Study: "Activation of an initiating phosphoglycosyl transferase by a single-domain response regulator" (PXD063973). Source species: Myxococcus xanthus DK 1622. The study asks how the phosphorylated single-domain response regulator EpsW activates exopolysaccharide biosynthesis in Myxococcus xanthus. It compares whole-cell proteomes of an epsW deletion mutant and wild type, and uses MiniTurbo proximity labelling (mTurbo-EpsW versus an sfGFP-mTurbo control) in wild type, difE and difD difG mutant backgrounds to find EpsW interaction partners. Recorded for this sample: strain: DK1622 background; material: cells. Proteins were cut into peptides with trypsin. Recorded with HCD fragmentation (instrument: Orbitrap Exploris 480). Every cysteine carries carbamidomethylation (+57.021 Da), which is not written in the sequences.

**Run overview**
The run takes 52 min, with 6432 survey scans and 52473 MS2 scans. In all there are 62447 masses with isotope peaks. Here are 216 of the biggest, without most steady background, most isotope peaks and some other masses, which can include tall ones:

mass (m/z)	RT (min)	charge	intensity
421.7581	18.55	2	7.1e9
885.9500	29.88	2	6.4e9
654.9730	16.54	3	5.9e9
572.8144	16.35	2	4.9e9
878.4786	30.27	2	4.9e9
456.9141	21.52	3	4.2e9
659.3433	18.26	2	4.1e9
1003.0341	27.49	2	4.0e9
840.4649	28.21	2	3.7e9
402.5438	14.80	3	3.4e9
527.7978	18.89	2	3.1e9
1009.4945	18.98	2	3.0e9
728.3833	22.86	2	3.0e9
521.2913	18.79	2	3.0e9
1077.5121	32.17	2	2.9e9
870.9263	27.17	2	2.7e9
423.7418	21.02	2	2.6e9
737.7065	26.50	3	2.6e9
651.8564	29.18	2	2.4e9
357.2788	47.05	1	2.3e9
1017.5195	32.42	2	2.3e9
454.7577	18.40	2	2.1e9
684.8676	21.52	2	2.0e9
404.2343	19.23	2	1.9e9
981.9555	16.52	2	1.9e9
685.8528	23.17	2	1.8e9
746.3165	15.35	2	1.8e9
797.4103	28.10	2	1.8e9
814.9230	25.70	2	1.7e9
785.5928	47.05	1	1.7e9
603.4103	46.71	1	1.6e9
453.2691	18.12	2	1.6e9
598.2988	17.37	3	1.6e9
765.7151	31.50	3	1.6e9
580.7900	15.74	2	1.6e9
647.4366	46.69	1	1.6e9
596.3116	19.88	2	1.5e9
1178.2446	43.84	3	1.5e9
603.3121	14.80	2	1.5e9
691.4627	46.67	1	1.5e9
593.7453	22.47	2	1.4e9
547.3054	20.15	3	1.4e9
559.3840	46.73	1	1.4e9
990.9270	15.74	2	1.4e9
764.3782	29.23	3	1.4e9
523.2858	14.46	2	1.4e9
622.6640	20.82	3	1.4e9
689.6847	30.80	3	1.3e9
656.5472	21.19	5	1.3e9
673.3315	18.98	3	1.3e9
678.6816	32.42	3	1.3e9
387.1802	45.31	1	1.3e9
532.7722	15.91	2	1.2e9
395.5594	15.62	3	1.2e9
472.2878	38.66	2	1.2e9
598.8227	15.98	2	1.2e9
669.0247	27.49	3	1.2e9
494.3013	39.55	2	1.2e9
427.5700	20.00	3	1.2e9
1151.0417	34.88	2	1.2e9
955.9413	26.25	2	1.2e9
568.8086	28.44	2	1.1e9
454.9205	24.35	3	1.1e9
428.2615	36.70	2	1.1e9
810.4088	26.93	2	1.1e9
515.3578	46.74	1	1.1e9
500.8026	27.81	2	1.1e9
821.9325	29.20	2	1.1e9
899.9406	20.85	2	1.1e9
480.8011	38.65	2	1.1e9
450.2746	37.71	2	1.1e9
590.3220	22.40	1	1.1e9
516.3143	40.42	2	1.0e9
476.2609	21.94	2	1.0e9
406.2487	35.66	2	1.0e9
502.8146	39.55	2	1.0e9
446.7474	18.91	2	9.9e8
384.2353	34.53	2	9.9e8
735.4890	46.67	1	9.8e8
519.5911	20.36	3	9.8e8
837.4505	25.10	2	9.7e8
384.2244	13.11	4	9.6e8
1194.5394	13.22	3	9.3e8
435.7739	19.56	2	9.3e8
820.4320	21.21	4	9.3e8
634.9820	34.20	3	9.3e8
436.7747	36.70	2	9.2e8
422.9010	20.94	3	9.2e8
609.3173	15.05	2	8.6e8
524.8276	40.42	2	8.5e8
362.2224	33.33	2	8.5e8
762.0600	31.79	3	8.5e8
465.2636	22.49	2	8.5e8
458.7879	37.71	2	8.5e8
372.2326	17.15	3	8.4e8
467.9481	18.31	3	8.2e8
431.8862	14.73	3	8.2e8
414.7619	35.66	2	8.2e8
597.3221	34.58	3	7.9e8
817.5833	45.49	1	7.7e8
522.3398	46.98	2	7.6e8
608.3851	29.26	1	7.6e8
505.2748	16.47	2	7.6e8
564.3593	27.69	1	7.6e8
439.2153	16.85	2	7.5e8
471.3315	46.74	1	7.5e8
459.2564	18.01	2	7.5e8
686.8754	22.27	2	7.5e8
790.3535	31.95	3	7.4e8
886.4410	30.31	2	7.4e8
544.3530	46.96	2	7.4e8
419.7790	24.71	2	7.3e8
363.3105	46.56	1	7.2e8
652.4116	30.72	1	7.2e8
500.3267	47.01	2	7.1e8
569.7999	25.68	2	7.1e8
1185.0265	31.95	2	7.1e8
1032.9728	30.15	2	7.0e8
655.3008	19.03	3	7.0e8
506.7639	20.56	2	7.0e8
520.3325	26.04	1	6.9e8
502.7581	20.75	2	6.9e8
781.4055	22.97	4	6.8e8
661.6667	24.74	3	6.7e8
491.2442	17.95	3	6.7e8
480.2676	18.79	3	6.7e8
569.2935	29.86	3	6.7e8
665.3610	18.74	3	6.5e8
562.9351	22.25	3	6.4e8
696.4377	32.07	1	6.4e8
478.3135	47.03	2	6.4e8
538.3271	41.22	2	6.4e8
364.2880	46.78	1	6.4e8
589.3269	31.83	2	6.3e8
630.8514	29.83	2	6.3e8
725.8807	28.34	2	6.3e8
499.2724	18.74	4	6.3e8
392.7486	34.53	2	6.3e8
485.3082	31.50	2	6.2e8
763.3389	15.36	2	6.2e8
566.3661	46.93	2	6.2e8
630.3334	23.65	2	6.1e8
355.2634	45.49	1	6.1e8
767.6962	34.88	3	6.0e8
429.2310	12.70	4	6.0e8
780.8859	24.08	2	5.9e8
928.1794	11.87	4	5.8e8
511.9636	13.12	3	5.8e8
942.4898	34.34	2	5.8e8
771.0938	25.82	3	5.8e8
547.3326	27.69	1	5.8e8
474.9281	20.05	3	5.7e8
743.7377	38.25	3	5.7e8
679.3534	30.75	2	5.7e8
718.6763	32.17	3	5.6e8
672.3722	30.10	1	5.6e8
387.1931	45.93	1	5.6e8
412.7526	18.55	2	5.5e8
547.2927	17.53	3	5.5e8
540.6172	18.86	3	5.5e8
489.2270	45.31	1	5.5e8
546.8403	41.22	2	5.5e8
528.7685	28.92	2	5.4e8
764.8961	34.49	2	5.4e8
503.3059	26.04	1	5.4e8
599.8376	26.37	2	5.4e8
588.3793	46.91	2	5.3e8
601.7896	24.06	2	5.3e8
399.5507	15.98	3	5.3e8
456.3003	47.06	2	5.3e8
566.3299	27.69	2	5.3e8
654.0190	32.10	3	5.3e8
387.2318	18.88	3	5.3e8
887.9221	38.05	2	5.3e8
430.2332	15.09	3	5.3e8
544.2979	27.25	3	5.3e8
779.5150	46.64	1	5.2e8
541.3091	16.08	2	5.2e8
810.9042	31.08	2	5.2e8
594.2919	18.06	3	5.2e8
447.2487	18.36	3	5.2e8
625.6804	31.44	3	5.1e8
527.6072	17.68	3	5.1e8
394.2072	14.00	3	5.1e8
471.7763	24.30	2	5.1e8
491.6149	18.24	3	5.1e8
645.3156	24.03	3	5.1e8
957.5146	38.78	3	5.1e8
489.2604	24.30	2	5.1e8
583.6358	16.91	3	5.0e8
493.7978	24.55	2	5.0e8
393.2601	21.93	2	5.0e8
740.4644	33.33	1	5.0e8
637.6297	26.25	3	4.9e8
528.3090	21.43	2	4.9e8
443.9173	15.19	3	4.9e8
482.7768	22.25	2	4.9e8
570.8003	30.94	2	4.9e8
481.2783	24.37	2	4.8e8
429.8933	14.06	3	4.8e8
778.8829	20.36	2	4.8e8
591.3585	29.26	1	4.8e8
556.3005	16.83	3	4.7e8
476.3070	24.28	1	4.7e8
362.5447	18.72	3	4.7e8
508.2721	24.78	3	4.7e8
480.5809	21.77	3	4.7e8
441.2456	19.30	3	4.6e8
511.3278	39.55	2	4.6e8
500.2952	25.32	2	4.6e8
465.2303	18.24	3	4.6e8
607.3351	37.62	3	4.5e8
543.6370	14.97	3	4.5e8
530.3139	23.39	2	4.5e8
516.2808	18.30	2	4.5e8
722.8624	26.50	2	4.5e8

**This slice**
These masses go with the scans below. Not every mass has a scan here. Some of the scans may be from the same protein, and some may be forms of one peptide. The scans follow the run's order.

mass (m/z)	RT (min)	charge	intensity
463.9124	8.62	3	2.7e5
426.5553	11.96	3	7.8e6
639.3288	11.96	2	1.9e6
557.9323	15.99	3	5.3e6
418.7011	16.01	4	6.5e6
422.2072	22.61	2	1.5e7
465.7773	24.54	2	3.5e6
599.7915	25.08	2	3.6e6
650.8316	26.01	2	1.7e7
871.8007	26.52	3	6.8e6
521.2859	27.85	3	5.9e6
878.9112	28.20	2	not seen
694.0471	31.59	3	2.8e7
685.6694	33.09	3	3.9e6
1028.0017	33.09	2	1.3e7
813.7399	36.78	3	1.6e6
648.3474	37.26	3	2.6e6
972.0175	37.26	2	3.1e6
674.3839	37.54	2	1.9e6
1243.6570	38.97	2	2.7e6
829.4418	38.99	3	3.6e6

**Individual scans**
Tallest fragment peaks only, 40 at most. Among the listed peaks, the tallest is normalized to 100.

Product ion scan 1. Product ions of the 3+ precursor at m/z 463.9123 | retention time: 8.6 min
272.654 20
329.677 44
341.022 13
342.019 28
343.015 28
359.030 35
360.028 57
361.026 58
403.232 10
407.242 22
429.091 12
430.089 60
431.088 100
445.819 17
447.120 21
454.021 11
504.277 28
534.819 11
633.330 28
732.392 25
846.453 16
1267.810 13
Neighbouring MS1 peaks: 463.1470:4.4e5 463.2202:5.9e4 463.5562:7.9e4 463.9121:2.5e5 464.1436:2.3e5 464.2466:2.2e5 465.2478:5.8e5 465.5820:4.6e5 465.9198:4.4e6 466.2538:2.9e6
Marked peaks:
403.232 → y3 +VER
504.277 → y4 +T
732.392 → y6 +VE
407.242 → b4
272.654 → b5++ +H
329.677 → b6++ +N
Putative peptide: HVVAHNVETVER
Reliability: confident, 99%

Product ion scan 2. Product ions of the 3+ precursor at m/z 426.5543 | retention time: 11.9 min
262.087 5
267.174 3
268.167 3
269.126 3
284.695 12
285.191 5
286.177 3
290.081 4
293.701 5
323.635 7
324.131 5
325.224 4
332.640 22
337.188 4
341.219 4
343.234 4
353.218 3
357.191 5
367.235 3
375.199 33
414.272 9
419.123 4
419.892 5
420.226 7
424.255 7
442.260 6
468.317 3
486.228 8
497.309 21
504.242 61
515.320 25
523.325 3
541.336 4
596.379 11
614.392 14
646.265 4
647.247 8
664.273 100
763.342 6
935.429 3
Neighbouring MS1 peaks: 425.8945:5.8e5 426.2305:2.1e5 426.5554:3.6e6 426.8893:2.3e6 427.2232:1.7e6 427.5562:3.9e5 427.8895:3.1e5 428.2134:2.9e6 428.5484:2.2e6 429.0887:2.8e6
Marked peaks:
375.199 → y3 +EAR
504.242 → y4 +E
664.273 → y5 +C
332.640 → y5++
763.342 → y6 +V
935.429 → y8 +AT
343.234 → b3 +TKL
414.272 → b4 +A
515.320 → b5 +T
614.392 → b6 +V
357.191 → y3-H2O
486.228 → y4-H2O
646.265 → y5-H2O
647.247 → y5-NH3
323.635 → y5-H2O++
325.224 → b3-H2O
497.309 → b5-H2O
596.379 → b6-H2O
262.087 → internal-CE-CO
268.167 → internal-LAT-H2O
286.177 → internal-LAT
290.081 → internal-CE
419.123 → internal-CEE
Putative peptide: TKLATVCEEAR
Reliability: confident, 99%

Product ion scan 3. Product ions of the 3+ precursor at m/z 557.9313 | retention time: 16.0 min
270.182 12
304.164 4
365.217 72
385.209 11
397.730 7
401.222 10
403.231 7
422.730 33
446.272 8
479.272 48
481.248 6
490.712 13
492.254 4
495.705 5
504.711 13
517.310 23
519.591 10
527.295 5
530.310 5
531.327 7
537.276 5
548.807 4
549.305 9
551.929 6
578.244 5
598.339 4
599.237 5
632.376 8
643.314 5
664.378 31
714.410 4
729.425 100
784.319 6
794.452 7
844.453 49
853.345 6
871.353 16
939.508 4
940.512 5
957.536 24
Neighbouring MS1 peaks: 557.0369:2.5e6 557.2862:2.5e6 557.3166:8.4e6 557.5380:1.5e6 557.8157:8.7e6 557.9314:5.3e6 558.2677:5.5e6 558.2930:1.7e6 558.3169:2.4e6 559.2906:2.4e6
Marked peaks:
446.272 → y4
517.310 → y5 +A
664.378 → y6 +F
401.222 → y7++ +H
537.276 → y11++
643.314 → y13++ +PD
481.248 → y14+++ +R
519.591 → y15+++ +D
599.237 → b5
784.319 → b8 +GGA
871.353 → b9 +S
504.711 → b10++ +H
578.244 → b11++ +F
853.345 → b9-H2O
495.705 → b10-H2O++
551.929 → precursor-H2O+++
Putative peptide: DDRPDGGASHFASAIR
Reliability: fairly confident, 90%

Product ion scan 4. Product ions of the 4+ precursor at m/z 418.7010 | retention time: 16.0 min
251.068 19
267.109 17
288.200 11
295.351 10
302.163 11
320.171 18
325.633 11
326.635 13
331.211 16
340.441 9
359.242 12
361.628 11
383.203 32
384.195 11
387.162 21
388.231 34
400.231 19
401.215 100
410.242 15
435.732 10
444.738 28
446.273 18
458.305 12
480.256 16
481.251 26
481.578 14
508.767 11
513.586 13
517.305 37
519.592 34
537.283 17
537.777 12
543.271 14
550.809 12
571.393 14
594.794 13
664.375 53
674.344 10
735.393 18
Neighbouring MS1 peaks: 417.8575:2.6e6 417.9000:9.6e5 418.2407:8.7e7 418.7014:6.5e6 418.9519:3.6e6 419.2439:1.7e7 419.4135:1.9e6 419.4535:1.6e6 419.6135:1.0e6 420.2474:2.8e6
Same neutral mass as scan 3, at another charge and at about the same time. The peaks in common include that scan's y4, y5, y6, y7++, y11++, y14+++ and y15+++.
Marked peaks:
288.200 → y2 +IR
359.242 → y3 +A
446.273 → y4 +S
517.305 → y5 +A
664.375 → y6 +F
401.215 → y7++ +H
444.738 → y8++ +S
480.256 → y9++ +A
508.767 → y10++ +G
537.283 → y11++ +G
594.794 → y12++ +D
481.251 → y14+++ +RP
519.592 → y15+++ +D
387.162 → b3 +DDR
435.732 → y8-H2O++
Putative peptide: DDRPDGGASHFASAIR
Reliability: confident, 99%

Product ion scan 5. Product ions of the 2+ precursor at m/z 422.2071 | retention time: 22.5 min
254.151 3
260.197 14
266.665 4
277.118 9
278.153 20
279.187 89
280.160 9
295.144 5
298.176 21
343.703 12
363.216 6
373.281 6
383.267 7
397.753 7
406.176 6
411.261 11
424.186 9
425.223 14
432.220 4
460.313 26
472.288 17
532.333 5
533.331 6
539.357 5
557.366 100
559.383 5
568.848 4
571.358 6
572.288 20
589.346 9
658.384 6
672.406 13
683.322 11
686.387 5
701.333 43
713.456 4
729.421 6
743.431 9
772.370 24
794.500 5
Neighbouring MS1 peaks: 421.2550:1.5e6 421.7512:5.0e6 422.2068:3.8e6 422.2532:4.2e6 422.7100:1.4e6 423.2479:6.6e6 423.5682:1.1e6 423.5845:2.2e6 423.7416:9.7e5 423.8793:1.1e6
Marked peaks:
278.153 → y2 +MK
425.223 → y3 +F
572.288 → y4 +F
701.333 → y5 +E
772.370 → y6 +A
683.322 → y5-H2O
406.176 → internal-EFF-H2O
424.186 → internal-EFF
Putative peptide: AAEFFMK
Reliability: confident, 99%

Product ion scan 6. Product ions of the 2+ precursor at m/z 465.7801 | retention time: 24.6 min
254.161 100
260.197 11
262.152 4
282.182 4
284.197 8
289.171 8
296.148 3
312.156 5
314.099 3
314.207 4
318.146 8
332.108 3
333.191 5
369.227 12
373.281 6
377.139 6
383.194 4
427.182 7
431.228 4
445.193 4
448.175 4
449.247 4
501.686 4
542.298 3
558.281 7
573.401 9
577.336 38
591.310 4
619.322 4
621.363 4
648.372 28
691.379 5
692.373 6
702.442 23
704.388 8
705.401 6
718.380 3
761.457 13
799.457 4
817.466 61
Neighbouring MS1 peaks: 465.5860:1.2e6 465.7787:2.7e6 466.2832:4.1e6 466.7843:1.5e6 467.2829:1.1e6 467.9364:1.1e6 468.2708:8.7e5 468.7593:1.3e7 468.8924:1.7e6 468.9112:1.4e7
Marked peaks:
260.197 → y2 +LK
373.281 → y3 +L
573.401 → y5 +SL
702.442 → y6 +E
817.466 → y7 +D
445.193 → b4
558.281 → b5 +L
799.457 → y7-H2O
427.182 → b4-H2O
314.099 → internal-DES-H2O
314.207 → internal-SLL
332.108 → internal-DES
Putative peptide: IDESLLLK
Reliability: confident, 99%

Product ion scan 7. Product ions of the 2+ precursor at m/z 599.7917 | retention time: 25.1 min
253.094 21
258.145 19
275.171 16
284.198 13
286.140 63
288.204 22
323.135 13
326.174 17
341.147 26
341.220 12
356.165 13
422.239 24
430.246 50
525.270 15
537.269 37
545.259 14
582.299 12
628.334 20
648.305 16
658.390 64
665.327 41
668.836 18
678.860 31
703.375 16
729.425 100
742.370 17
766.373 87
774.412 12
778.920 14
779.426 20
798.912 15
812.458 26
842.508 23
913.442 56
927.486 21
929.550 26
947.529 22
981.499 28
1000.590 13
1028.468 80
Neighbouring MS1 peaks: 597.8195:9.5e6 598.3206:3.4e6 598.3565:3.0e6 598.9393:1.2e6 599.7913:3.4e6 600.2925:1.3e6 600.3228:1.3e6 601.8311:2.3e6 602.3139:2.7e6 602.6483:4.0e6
Marked peaks:
275.171 → y2 +QK
422.239 → y3 +F
537.269 → y4 +D
665.327 → y5 +Q
766.373 → y6 +T
913.442 → y7 +F
1028.468 → y8 +D
286.140 → b3 +GLD
648.305 → y5-NH3
258.145 → a3
Putative peptide: GLDFTQDFQK
Reliability: confident, 99%

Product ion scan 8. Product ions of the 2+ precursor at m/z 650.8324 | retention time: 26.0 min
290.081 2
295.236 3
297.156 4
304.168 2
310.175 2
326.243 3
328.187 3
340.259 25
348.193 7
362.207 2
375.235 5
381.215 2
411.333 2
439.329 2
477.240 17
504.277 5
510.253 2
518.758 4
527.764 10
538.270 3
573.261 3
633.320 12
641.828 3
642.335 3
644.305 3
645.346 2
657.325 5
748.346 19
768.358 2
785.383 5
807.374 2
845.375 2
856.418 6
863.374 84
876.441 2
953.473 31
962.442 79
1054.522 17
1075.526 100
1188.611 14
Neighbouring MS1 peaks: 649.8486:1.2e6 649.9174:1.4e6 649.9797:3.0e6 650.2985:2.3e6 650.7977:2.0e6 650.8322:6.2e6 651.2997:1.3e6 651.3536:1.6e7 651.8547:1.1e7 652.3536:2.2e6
Marked peaks:
310.175 → y2 +YK
381.215 → y3 +A
510.253 → y4 +E
657.325 → y5 +F
785.383 → y6 +Q
856.418 → y7 +A
953.473 → y8 +P
477.240 → y8++
1054.522 → y9 +T
527.764 → y9++
348.193 → b3 +FVT
768.358 → y6-NH3
518.758 → y9-H2O++
641.828 → precursor-H2O++
297.156 → internal-PAQ
644.305 → internal-PAQFEA
642.335 → precursor-H2O++ isotope
Putative peptide: FVTPAQFEAYK
Reliability: confident, 99%

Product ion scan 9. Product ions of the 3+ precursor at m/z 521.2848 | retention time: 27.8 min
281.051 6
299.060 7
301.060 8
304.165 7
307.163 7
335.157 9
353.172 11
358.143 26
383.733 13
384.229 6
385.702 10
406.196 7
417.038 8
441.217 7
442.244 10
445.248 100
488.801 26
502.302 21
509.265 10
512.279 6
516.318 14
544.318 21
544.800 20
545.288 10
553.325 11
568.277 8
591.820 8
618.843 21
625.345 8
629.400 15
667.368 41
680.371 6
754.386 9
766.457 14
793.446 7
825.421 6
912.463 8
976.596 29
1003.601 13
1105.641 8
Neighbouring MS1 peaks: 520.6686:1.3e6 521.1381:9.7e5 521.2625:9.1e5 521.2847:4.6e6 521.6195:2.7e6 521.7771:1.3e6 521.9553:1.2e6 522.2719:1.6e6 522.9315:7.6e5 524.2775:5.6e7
Marked peaks:
516.318 → y5
629.400 → y6 +L
766.457 → y7 +H
383.733 → y7++
976.596 → y9 +PI
488.801 → y9++
1105.641 → y10 +E
553.325 → y10++
618.843 → y11++ +M
667.368 → y12++ +P
445.248 → y12+++
544.318 → y10-H2O++
358.143 → internal-PME
Putative peptide: LDPMEPIHLAQAVK
Reliability: confident, 99%

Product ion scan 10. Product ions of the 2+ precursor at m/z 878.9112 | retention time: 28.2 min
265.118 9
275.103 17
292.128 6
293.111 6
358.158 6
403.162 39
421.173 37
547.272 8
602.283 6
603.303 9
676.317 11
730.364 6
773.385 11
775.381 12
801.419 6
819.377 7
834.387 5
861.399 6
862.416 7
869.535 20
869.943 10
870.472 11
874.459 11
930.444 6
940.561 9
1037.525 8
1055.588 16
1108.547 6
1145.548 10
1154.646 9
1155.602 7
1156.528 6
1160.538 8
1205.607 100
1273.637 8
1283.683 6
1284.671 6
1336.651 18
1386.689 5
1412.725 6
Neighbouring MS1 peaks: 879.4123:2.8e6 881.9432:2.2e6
Marked peaks:
547.272 → y5
676.317 → y6 +E
775.381 → y7 +V
874.459 → y8 +V
1037.525 → y9 +Y
1108.547 → y10 +A
1205.607 → y11 +P
603.303 → y11++
1336.651 → y12 +M
293.111 → b2 +EY
421.173 → b3 +Q
275.103 → b2-H2O
403.162 → b3-H2O
265.118 → a2
292.128 → internal-YQ
Putative peptide: EYQMPAYVVEAAEEK
Reliability: confident, 99%

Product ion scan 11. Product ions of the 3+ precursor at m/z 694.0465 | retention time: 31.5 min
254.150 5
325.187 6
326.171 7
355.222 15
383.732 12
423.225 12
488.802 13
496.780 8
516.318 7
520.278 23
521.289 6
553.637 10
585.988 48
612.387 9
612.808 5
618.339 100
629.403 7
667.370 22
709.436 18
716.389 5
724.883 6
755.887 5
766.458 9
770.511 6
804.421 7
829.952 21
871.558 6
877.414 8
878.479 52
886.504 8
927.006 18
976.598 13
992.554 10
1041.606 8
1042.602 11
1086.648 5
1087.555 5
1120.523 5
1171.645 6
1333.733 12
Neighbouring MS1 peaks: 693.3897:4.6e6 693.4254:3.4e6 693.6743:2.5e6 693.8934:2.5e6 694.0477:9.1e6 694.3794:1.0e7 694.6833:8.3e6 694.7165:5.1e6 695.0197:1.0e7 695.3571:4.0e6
Compared with scan 9, the neutral mass is about 518.29 Da heavier. Shared peaks include that scan's y5, y6, y7, y7++, y9, y9++ and y12++.
Marked peaks:
516.318 → y5
629.403 → y6 +L
766.458 → y7 +H
383.732 → y7++
976.598 → y9 +PI
488.802 → y9++
1333.733 → y12 +PME
667.370 → y12++
724.883 → y13++ +D
829.952 → y15++ +PL
878.479 → y16++ +P
927.006 → y17++ +P
618.339 → y17+++
325.187 → b4
326.171 → internal-PLD
423.225 → internal-PPLD
520.278 → internal-PPPLD
Putative peptide: VGAPPPLDPMEPIHLAQAVK
Reliability: fairly confident, 90%

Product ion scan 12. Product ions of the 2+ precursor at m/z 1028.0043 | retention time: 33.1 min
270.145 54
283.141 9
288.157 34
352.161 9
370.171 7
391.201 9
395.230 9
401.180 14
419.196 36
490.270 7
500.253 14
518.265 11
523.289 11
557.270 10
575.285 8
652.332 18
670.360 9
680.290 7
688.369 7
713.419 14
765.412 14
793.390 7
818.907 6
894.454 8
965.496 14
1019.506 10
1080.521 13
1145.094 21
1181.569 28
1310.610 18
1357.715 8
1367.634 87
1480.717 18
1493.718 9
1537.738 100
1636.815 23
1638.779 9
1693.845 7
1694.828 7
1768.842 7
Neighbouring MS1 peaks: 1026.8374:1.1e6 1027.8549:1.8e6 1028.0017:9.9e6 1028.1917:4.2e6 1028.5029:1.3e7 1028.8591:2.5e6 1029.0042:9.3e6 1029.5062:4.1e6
Marked peaks:
395.230 → y3 +TFK
523.289 → y4 +Q
652.332 → y5 +E
765.412 → y6 +L
894.454 → y7 +E
965.496 → y8 +A
1080.521 → y9 +D
1181.569 → y10 +T
1310.610 → y11 +E
1367.634 → y12 +G
1480.717 → y13 +L
1537.738 → y14 +G
1636.815 → y15 +V
818.907 → y15++
288.157 → b3 +TSV
419.196 → b4 +M
518.265 → b5 +V
575.285 → b6 +G
688.369 → b7 +L
270.145 → b3-H2O
401.180 → b4-H2O
500.253 → b5-H2O
557.270 → b6-H2O
670.360 → b7-H2O
391.201 → a4
490.270 → a5
Putative peptide: TSVMVGLGETDAELEQTFK
Reliability: confident, 99%
Another precursor seems to contribute: NPASYFLPQGSIITVNDGDEIHPGEVIAK, charge 3, m/z 1027.85; its peaks: b3 283.141, b4 370.171, y7 713.419, b7 793.390, y14 1493.718, y16 1693.845

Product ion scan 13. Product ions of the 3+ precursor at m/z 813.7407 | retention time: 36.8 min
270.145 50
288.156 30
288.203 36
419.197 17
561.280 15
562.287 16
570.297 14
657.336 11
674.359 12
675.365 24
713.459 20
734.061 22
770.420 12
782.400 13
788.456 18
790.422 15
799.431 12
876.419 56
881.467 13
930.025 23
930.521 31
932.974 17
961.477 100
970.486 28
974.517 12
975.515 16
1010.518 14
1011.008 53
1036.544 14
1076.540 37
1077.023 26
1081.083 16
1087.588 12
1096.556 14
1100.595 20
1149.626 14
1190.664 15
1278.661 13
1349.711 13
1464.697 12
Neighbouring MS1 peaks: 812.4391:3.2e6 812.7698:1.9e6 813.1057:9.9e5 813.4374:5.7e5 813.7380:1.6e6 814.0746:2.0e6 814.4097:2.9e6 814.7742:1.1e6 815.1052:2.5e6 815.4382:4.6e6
Compared with scan 12, this peptide measures about 384.21 Da heavier. Shared peaks include that scan's b3 and b4. Shifted by that mass, divided by the ion's charge: that scan's y5 to 1036.544 (y8 here), y6 to 1149.626 (y9 here), y7 to 1278.661 (y10 here), y8 to 1349.711 (y11 here), y15++ to 1011.008 (y18++ here).
Marked peaks:
288.203 → y2 +LR
1036.544 → y8
1149.626 → y9 +L
1278.661 → y10 +E
1349.711 → y11 +A
675.365 → y11++
876.419 → y15++
932.974 → y16++ +L
961.477 → y17++ +G
1011.008 → y18++ +V
1076.540 → y19++ +M
288.156 → b3 +TSV
419.197 → b4 +M
270.145 → b3-H2O
Putative peptide: TSVMVGLGETDAELEQTFKDLR
Reliability: fairly confident, 90%

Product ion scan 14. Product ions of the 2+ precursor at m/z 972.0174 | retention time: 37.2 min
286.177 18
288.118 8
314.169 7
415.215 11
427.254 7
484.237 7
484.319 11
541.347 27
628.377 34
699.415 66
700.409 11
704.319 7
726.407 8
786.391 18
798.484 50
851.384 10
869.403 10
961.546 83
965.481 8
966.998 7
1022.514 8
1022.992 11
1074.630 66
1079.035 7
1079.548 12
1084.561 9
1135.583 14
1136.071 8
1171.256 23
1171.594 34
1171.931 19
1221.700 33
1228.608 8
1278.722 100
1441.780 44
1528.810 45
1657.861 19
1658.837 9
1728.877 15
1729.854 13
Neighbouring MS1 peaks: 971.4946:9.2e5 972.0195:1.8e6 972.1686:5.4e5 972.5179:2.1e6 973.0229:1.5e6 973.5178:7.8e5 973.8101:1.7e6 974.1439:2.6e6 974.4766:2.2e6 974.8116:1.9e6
Marked peaks:
484.319 → y4
541.347 → y5 +G
628.377 → y6 +S
699.415 → y7 +A
798.484 → y8 +V
961.546 → y9 +Y
1074.630 → y10 +L
1221.700 → y11 +F
1278.722 → y12 +G
1441.780 → y13 +Y
1528.810 → y14 +S
1657.861 → y15 +E
1728.877 → y16 +A
286.177 → b3 +TLA
415.215 → b4 +E
869.403 → b8
484.237 → b5-H2O
704.319 → b7-H2O
851.384 → b8-H2O
288.118 → internal-AES
314.169 → internal-LAE
Putative peptide: TLAESYGFLYVASGPLVR
Reliability: confident, 99%

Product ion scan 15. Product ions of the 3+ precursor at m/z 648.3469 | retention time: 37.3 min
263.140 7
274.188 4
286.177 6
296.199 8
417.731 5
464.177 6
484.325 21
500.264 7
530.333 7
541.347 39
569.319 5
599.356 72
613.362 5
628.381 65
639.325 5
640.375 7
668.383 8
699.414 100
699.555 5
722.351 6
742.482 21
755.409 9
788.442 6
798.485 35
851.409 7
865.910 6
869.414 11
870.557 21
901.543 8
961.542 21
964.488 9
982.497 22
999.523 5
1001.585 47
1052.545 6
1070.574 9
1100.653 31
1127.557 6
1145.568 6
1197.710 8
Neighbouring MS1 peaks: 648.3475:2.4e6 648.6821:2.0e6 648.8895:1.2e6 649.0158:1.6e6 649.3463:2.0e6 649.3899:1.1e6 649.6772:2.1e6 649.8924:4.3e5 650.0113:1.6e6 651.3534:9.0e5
Same neutral mass as scan 14, in a different charge state and at about the same time. The peaks in common include that scan's b3, b8, y4, y5, y6, y7, y8 and y9.
Marked peaks:
274.188 → y2 +VR
484.325 → y4 +PL
541.347 → y5 +G
628.381 → y6 +S
699.414 → y7 +A
798.485 → y8 +V
961.542 → y9 +Y
286.177 → b3 +TLA
869.414 → b8
982.497 → b9 +L
1145.568 → b10 +Y
964.488 → b9-H2O
1127.557 → b10-H2O
263.140 → internal-YV
Putative peptide: TLAESYGFLYVASGPLVR
Reliability: confident, 99%

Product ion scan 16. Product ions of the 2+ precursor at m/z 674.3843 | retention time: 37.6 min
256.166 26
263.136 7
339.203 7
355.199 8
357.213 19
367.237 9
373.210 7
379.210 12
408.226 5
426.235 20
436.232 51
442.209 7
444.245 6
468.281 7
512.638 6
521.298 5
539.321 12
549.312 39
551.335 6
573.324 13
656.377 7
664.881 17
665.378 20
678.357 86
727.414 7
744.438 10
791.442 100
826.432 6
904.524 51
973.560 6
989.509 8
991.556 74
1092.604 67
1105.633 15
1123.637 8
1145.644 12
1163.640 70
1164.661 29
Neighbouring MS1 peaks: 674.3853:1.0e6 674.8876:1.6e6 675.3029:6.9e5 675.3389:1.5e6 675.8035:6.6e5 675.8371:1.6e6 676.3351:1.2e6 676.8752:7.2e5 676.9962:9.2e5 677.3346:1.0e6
Marked peaks:
379.210 → y3 +FGR
436.232 → y4 +G
549.312 → y5 +L
678.357 → y6 +E
791.442 → y7 +L
904.524 → y8 +L
991.556 → y9 +S
1092.604 → y10 +T
1163.640 → y11 +A
256.166 → b3 +ALA
357.213 → b4 +T
444.245 → b5 +S
573.324 → y11-H2O++
339.203 → b4-H2O
426.235 → b5-H2O
539.321 → b6-H2O
665.378 → precursor-H2O++
373.210 → internal-LATS
Putative peptide: ALATSLLELGFGR
Reliability: confident, 99%

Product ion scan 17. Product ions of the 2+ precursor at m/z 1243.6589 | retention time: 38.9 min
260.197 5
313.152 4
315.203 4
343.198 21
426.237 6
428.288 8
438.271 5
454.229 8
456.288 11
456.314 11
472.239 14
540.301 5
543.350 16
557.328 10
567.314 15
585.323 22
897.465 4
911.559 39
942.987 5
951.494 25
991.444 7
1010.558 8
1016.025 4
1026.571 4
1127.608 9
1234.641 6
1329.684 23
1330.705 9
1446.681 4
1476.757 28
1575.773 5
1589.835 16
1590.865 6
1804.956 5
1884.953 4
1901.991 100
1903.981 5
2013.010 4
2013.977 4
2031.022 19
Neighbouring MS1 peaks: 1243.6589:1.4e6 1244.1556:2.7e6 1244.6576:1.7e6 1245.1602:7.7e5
Marked peaks:
260.197 → y2 +LK
456.314 → y4 +PV
543.350 → y5 +S
911.559 → y9
1026.571 → y10 +D
1329.684 → y13 +SDT
1476.757 → y14 +F
1589.835 → y15 +L
1804.956 → y17 +SQ
1901.991 → y18 +P
951.494 → y18++
1016.025 → y19++ +E
343.198 → b4
456.288 → b5 +L
585.323 → b6 +E
897.465 → b9 +PSQ
1010.558 → b10 +L
1575.773 → b15
2031.022 → b20
1884.953 → y18-NH3
942.987 → y18-NH3++
438.271 → b5-H2O
567.314 → b6-H2O
2013.010 → b20-H2O
2013.977 → b20-NH3
315.203 → a4
428.288 → a5
557.328 → a6
1234.641 → precursor-H2O++
313.152 → internal-PSQ
426.237 → internal-PSQL
Putative peptide: TGALLEPSQLFSDTDPASLSPVLK
Reliability: confident, 99%

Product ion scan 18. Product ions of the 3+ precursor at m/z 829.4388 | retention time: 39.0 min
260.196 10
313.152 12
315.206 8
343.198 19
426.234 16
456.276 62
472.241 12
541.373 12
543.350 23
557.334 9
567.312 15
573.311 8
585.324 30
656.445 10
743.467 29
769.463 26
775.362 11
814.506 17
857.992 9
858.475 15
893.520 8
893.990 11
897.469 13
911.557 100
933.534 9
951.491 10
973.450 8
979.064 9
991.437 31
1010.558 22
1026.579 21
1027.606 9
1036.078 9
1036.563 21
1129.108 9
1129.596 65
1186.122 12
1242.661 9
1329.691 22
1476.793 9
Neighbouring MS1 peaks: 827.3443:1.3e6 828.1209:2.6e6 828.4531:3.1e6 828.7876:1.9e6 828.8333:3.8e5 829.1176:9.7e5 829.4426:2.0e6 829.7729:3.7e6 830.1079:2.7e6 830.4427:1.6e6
Same neutral mass as scan 17, in a different charge state and at about the same time. Shared peaks include scan 17's b9, b10, y2, y5, y9, y10, y13 and y18++.
Marked peaks:
260.196 → y2 +LK
543.350 → y5 +SPV
743.467 → y7 +SL
814.506 → y8 +A
911.557 → y9 +P
1026.579 → y10 +D
1242.661 → y12 +DT
1329.691 → y13 +S
951.491 → y18++
1129.108 → y21++ +LLE
343.198 → b4
456.276 → b5 +L
585.324 → b6 +E
897.469 → b9 +PSQ
1010.558 → b10 +L
567.312 → b6-H2O
315.206 → a4
557.334 → a6
313.152 → internal-PSQ
426.234 → internal-PSQL
Putative peptide: TGALLEPSQLFSDTDPASLSPVLK
Reliability: confident, 99%

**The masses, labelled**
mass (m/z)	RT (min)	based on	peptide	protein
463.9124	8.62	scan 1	HVVAHNVETVER	lipA
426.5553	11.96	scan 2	TKLATVCEEAR	lipA
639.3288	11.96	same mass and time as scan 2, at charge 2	TKLATVCEEAR	lipA
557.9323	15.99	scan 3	DDRPDGGASHFASAIR	lipA
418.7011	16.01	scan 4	DDRPDGGASHFASAIR	lipA
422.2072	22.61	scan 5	AAEFFMK	lipA
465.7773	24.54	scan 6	IDESLLLK	GmrSD restriction endonucleases N-terminal domain-containing protein (Q1DG42)
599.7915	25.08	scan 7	GLDFTQDFQK	GmrSD restriction endonucleases N-terminal domain-containing protein (Q1DG42)
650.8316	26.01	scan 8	FVTPAQFEAYK	lipA
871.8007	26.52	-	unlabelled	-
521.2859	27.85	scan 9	LDPMEPIHLAQAVK	lipA
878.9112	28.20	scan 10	EYQMPAYVVEAAEEK	GmrSD restriction endonucleases N-terminal domain-containing protein (Q1DG42)
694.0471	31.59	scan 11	VGAPPPLDPMEPIHLAQAVK	lipA
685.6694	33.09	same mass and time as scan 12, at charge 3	TSVMVGLGETDAELEQTFK	lipA
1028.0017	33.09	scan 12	TSVMVGLGETDAELEQTFK	lipA
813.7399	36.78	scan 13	TSVMVGLGETDAELEQTFKDLR	lipA
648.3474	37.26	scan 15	TLAESYGFLYVASGPLVR	lipA
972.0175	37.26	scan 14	TLAESYGFLYVASGPLVR	lipA
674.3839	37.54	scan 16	ALATSLLELGFGR	GmrSD restriction endonucleases N-terminal domain-containing protein (Q1DG42)
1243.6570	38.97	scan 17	TGALLEPSQLFSDTDPASLSPVLK	GmrSD restriction endonucleases N-terminal domain-containing protein (Q1DG42)
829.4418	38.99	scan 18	TGALLEPSQLFSDTDPASLSPVLK	GmrSD restriction endonucleases N-terminal domain-containing protein (Q1DG42)

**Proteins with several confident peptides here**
- Scans 1, 2, 3, 4, 5, 8, 9, 11, 12, 13, 14 and 15: 10 peptides of Lipoyl synthase (lipA, Q1D4N0). These scans cover residues 31-41, 74-93, 108-123, 157-168, 201-222, 247-275 and 280-286 of its 298 residues.
- Scans 6, 7, 10, 16, 17 and 18: 5 peptides of GmrSD restriction endonucleases N-terminal domain-containing protein (MXAN_0098, Q1DG42). These scans cover residues 182-196, 235-255, 262-271 and 420-443 of its 557 residues.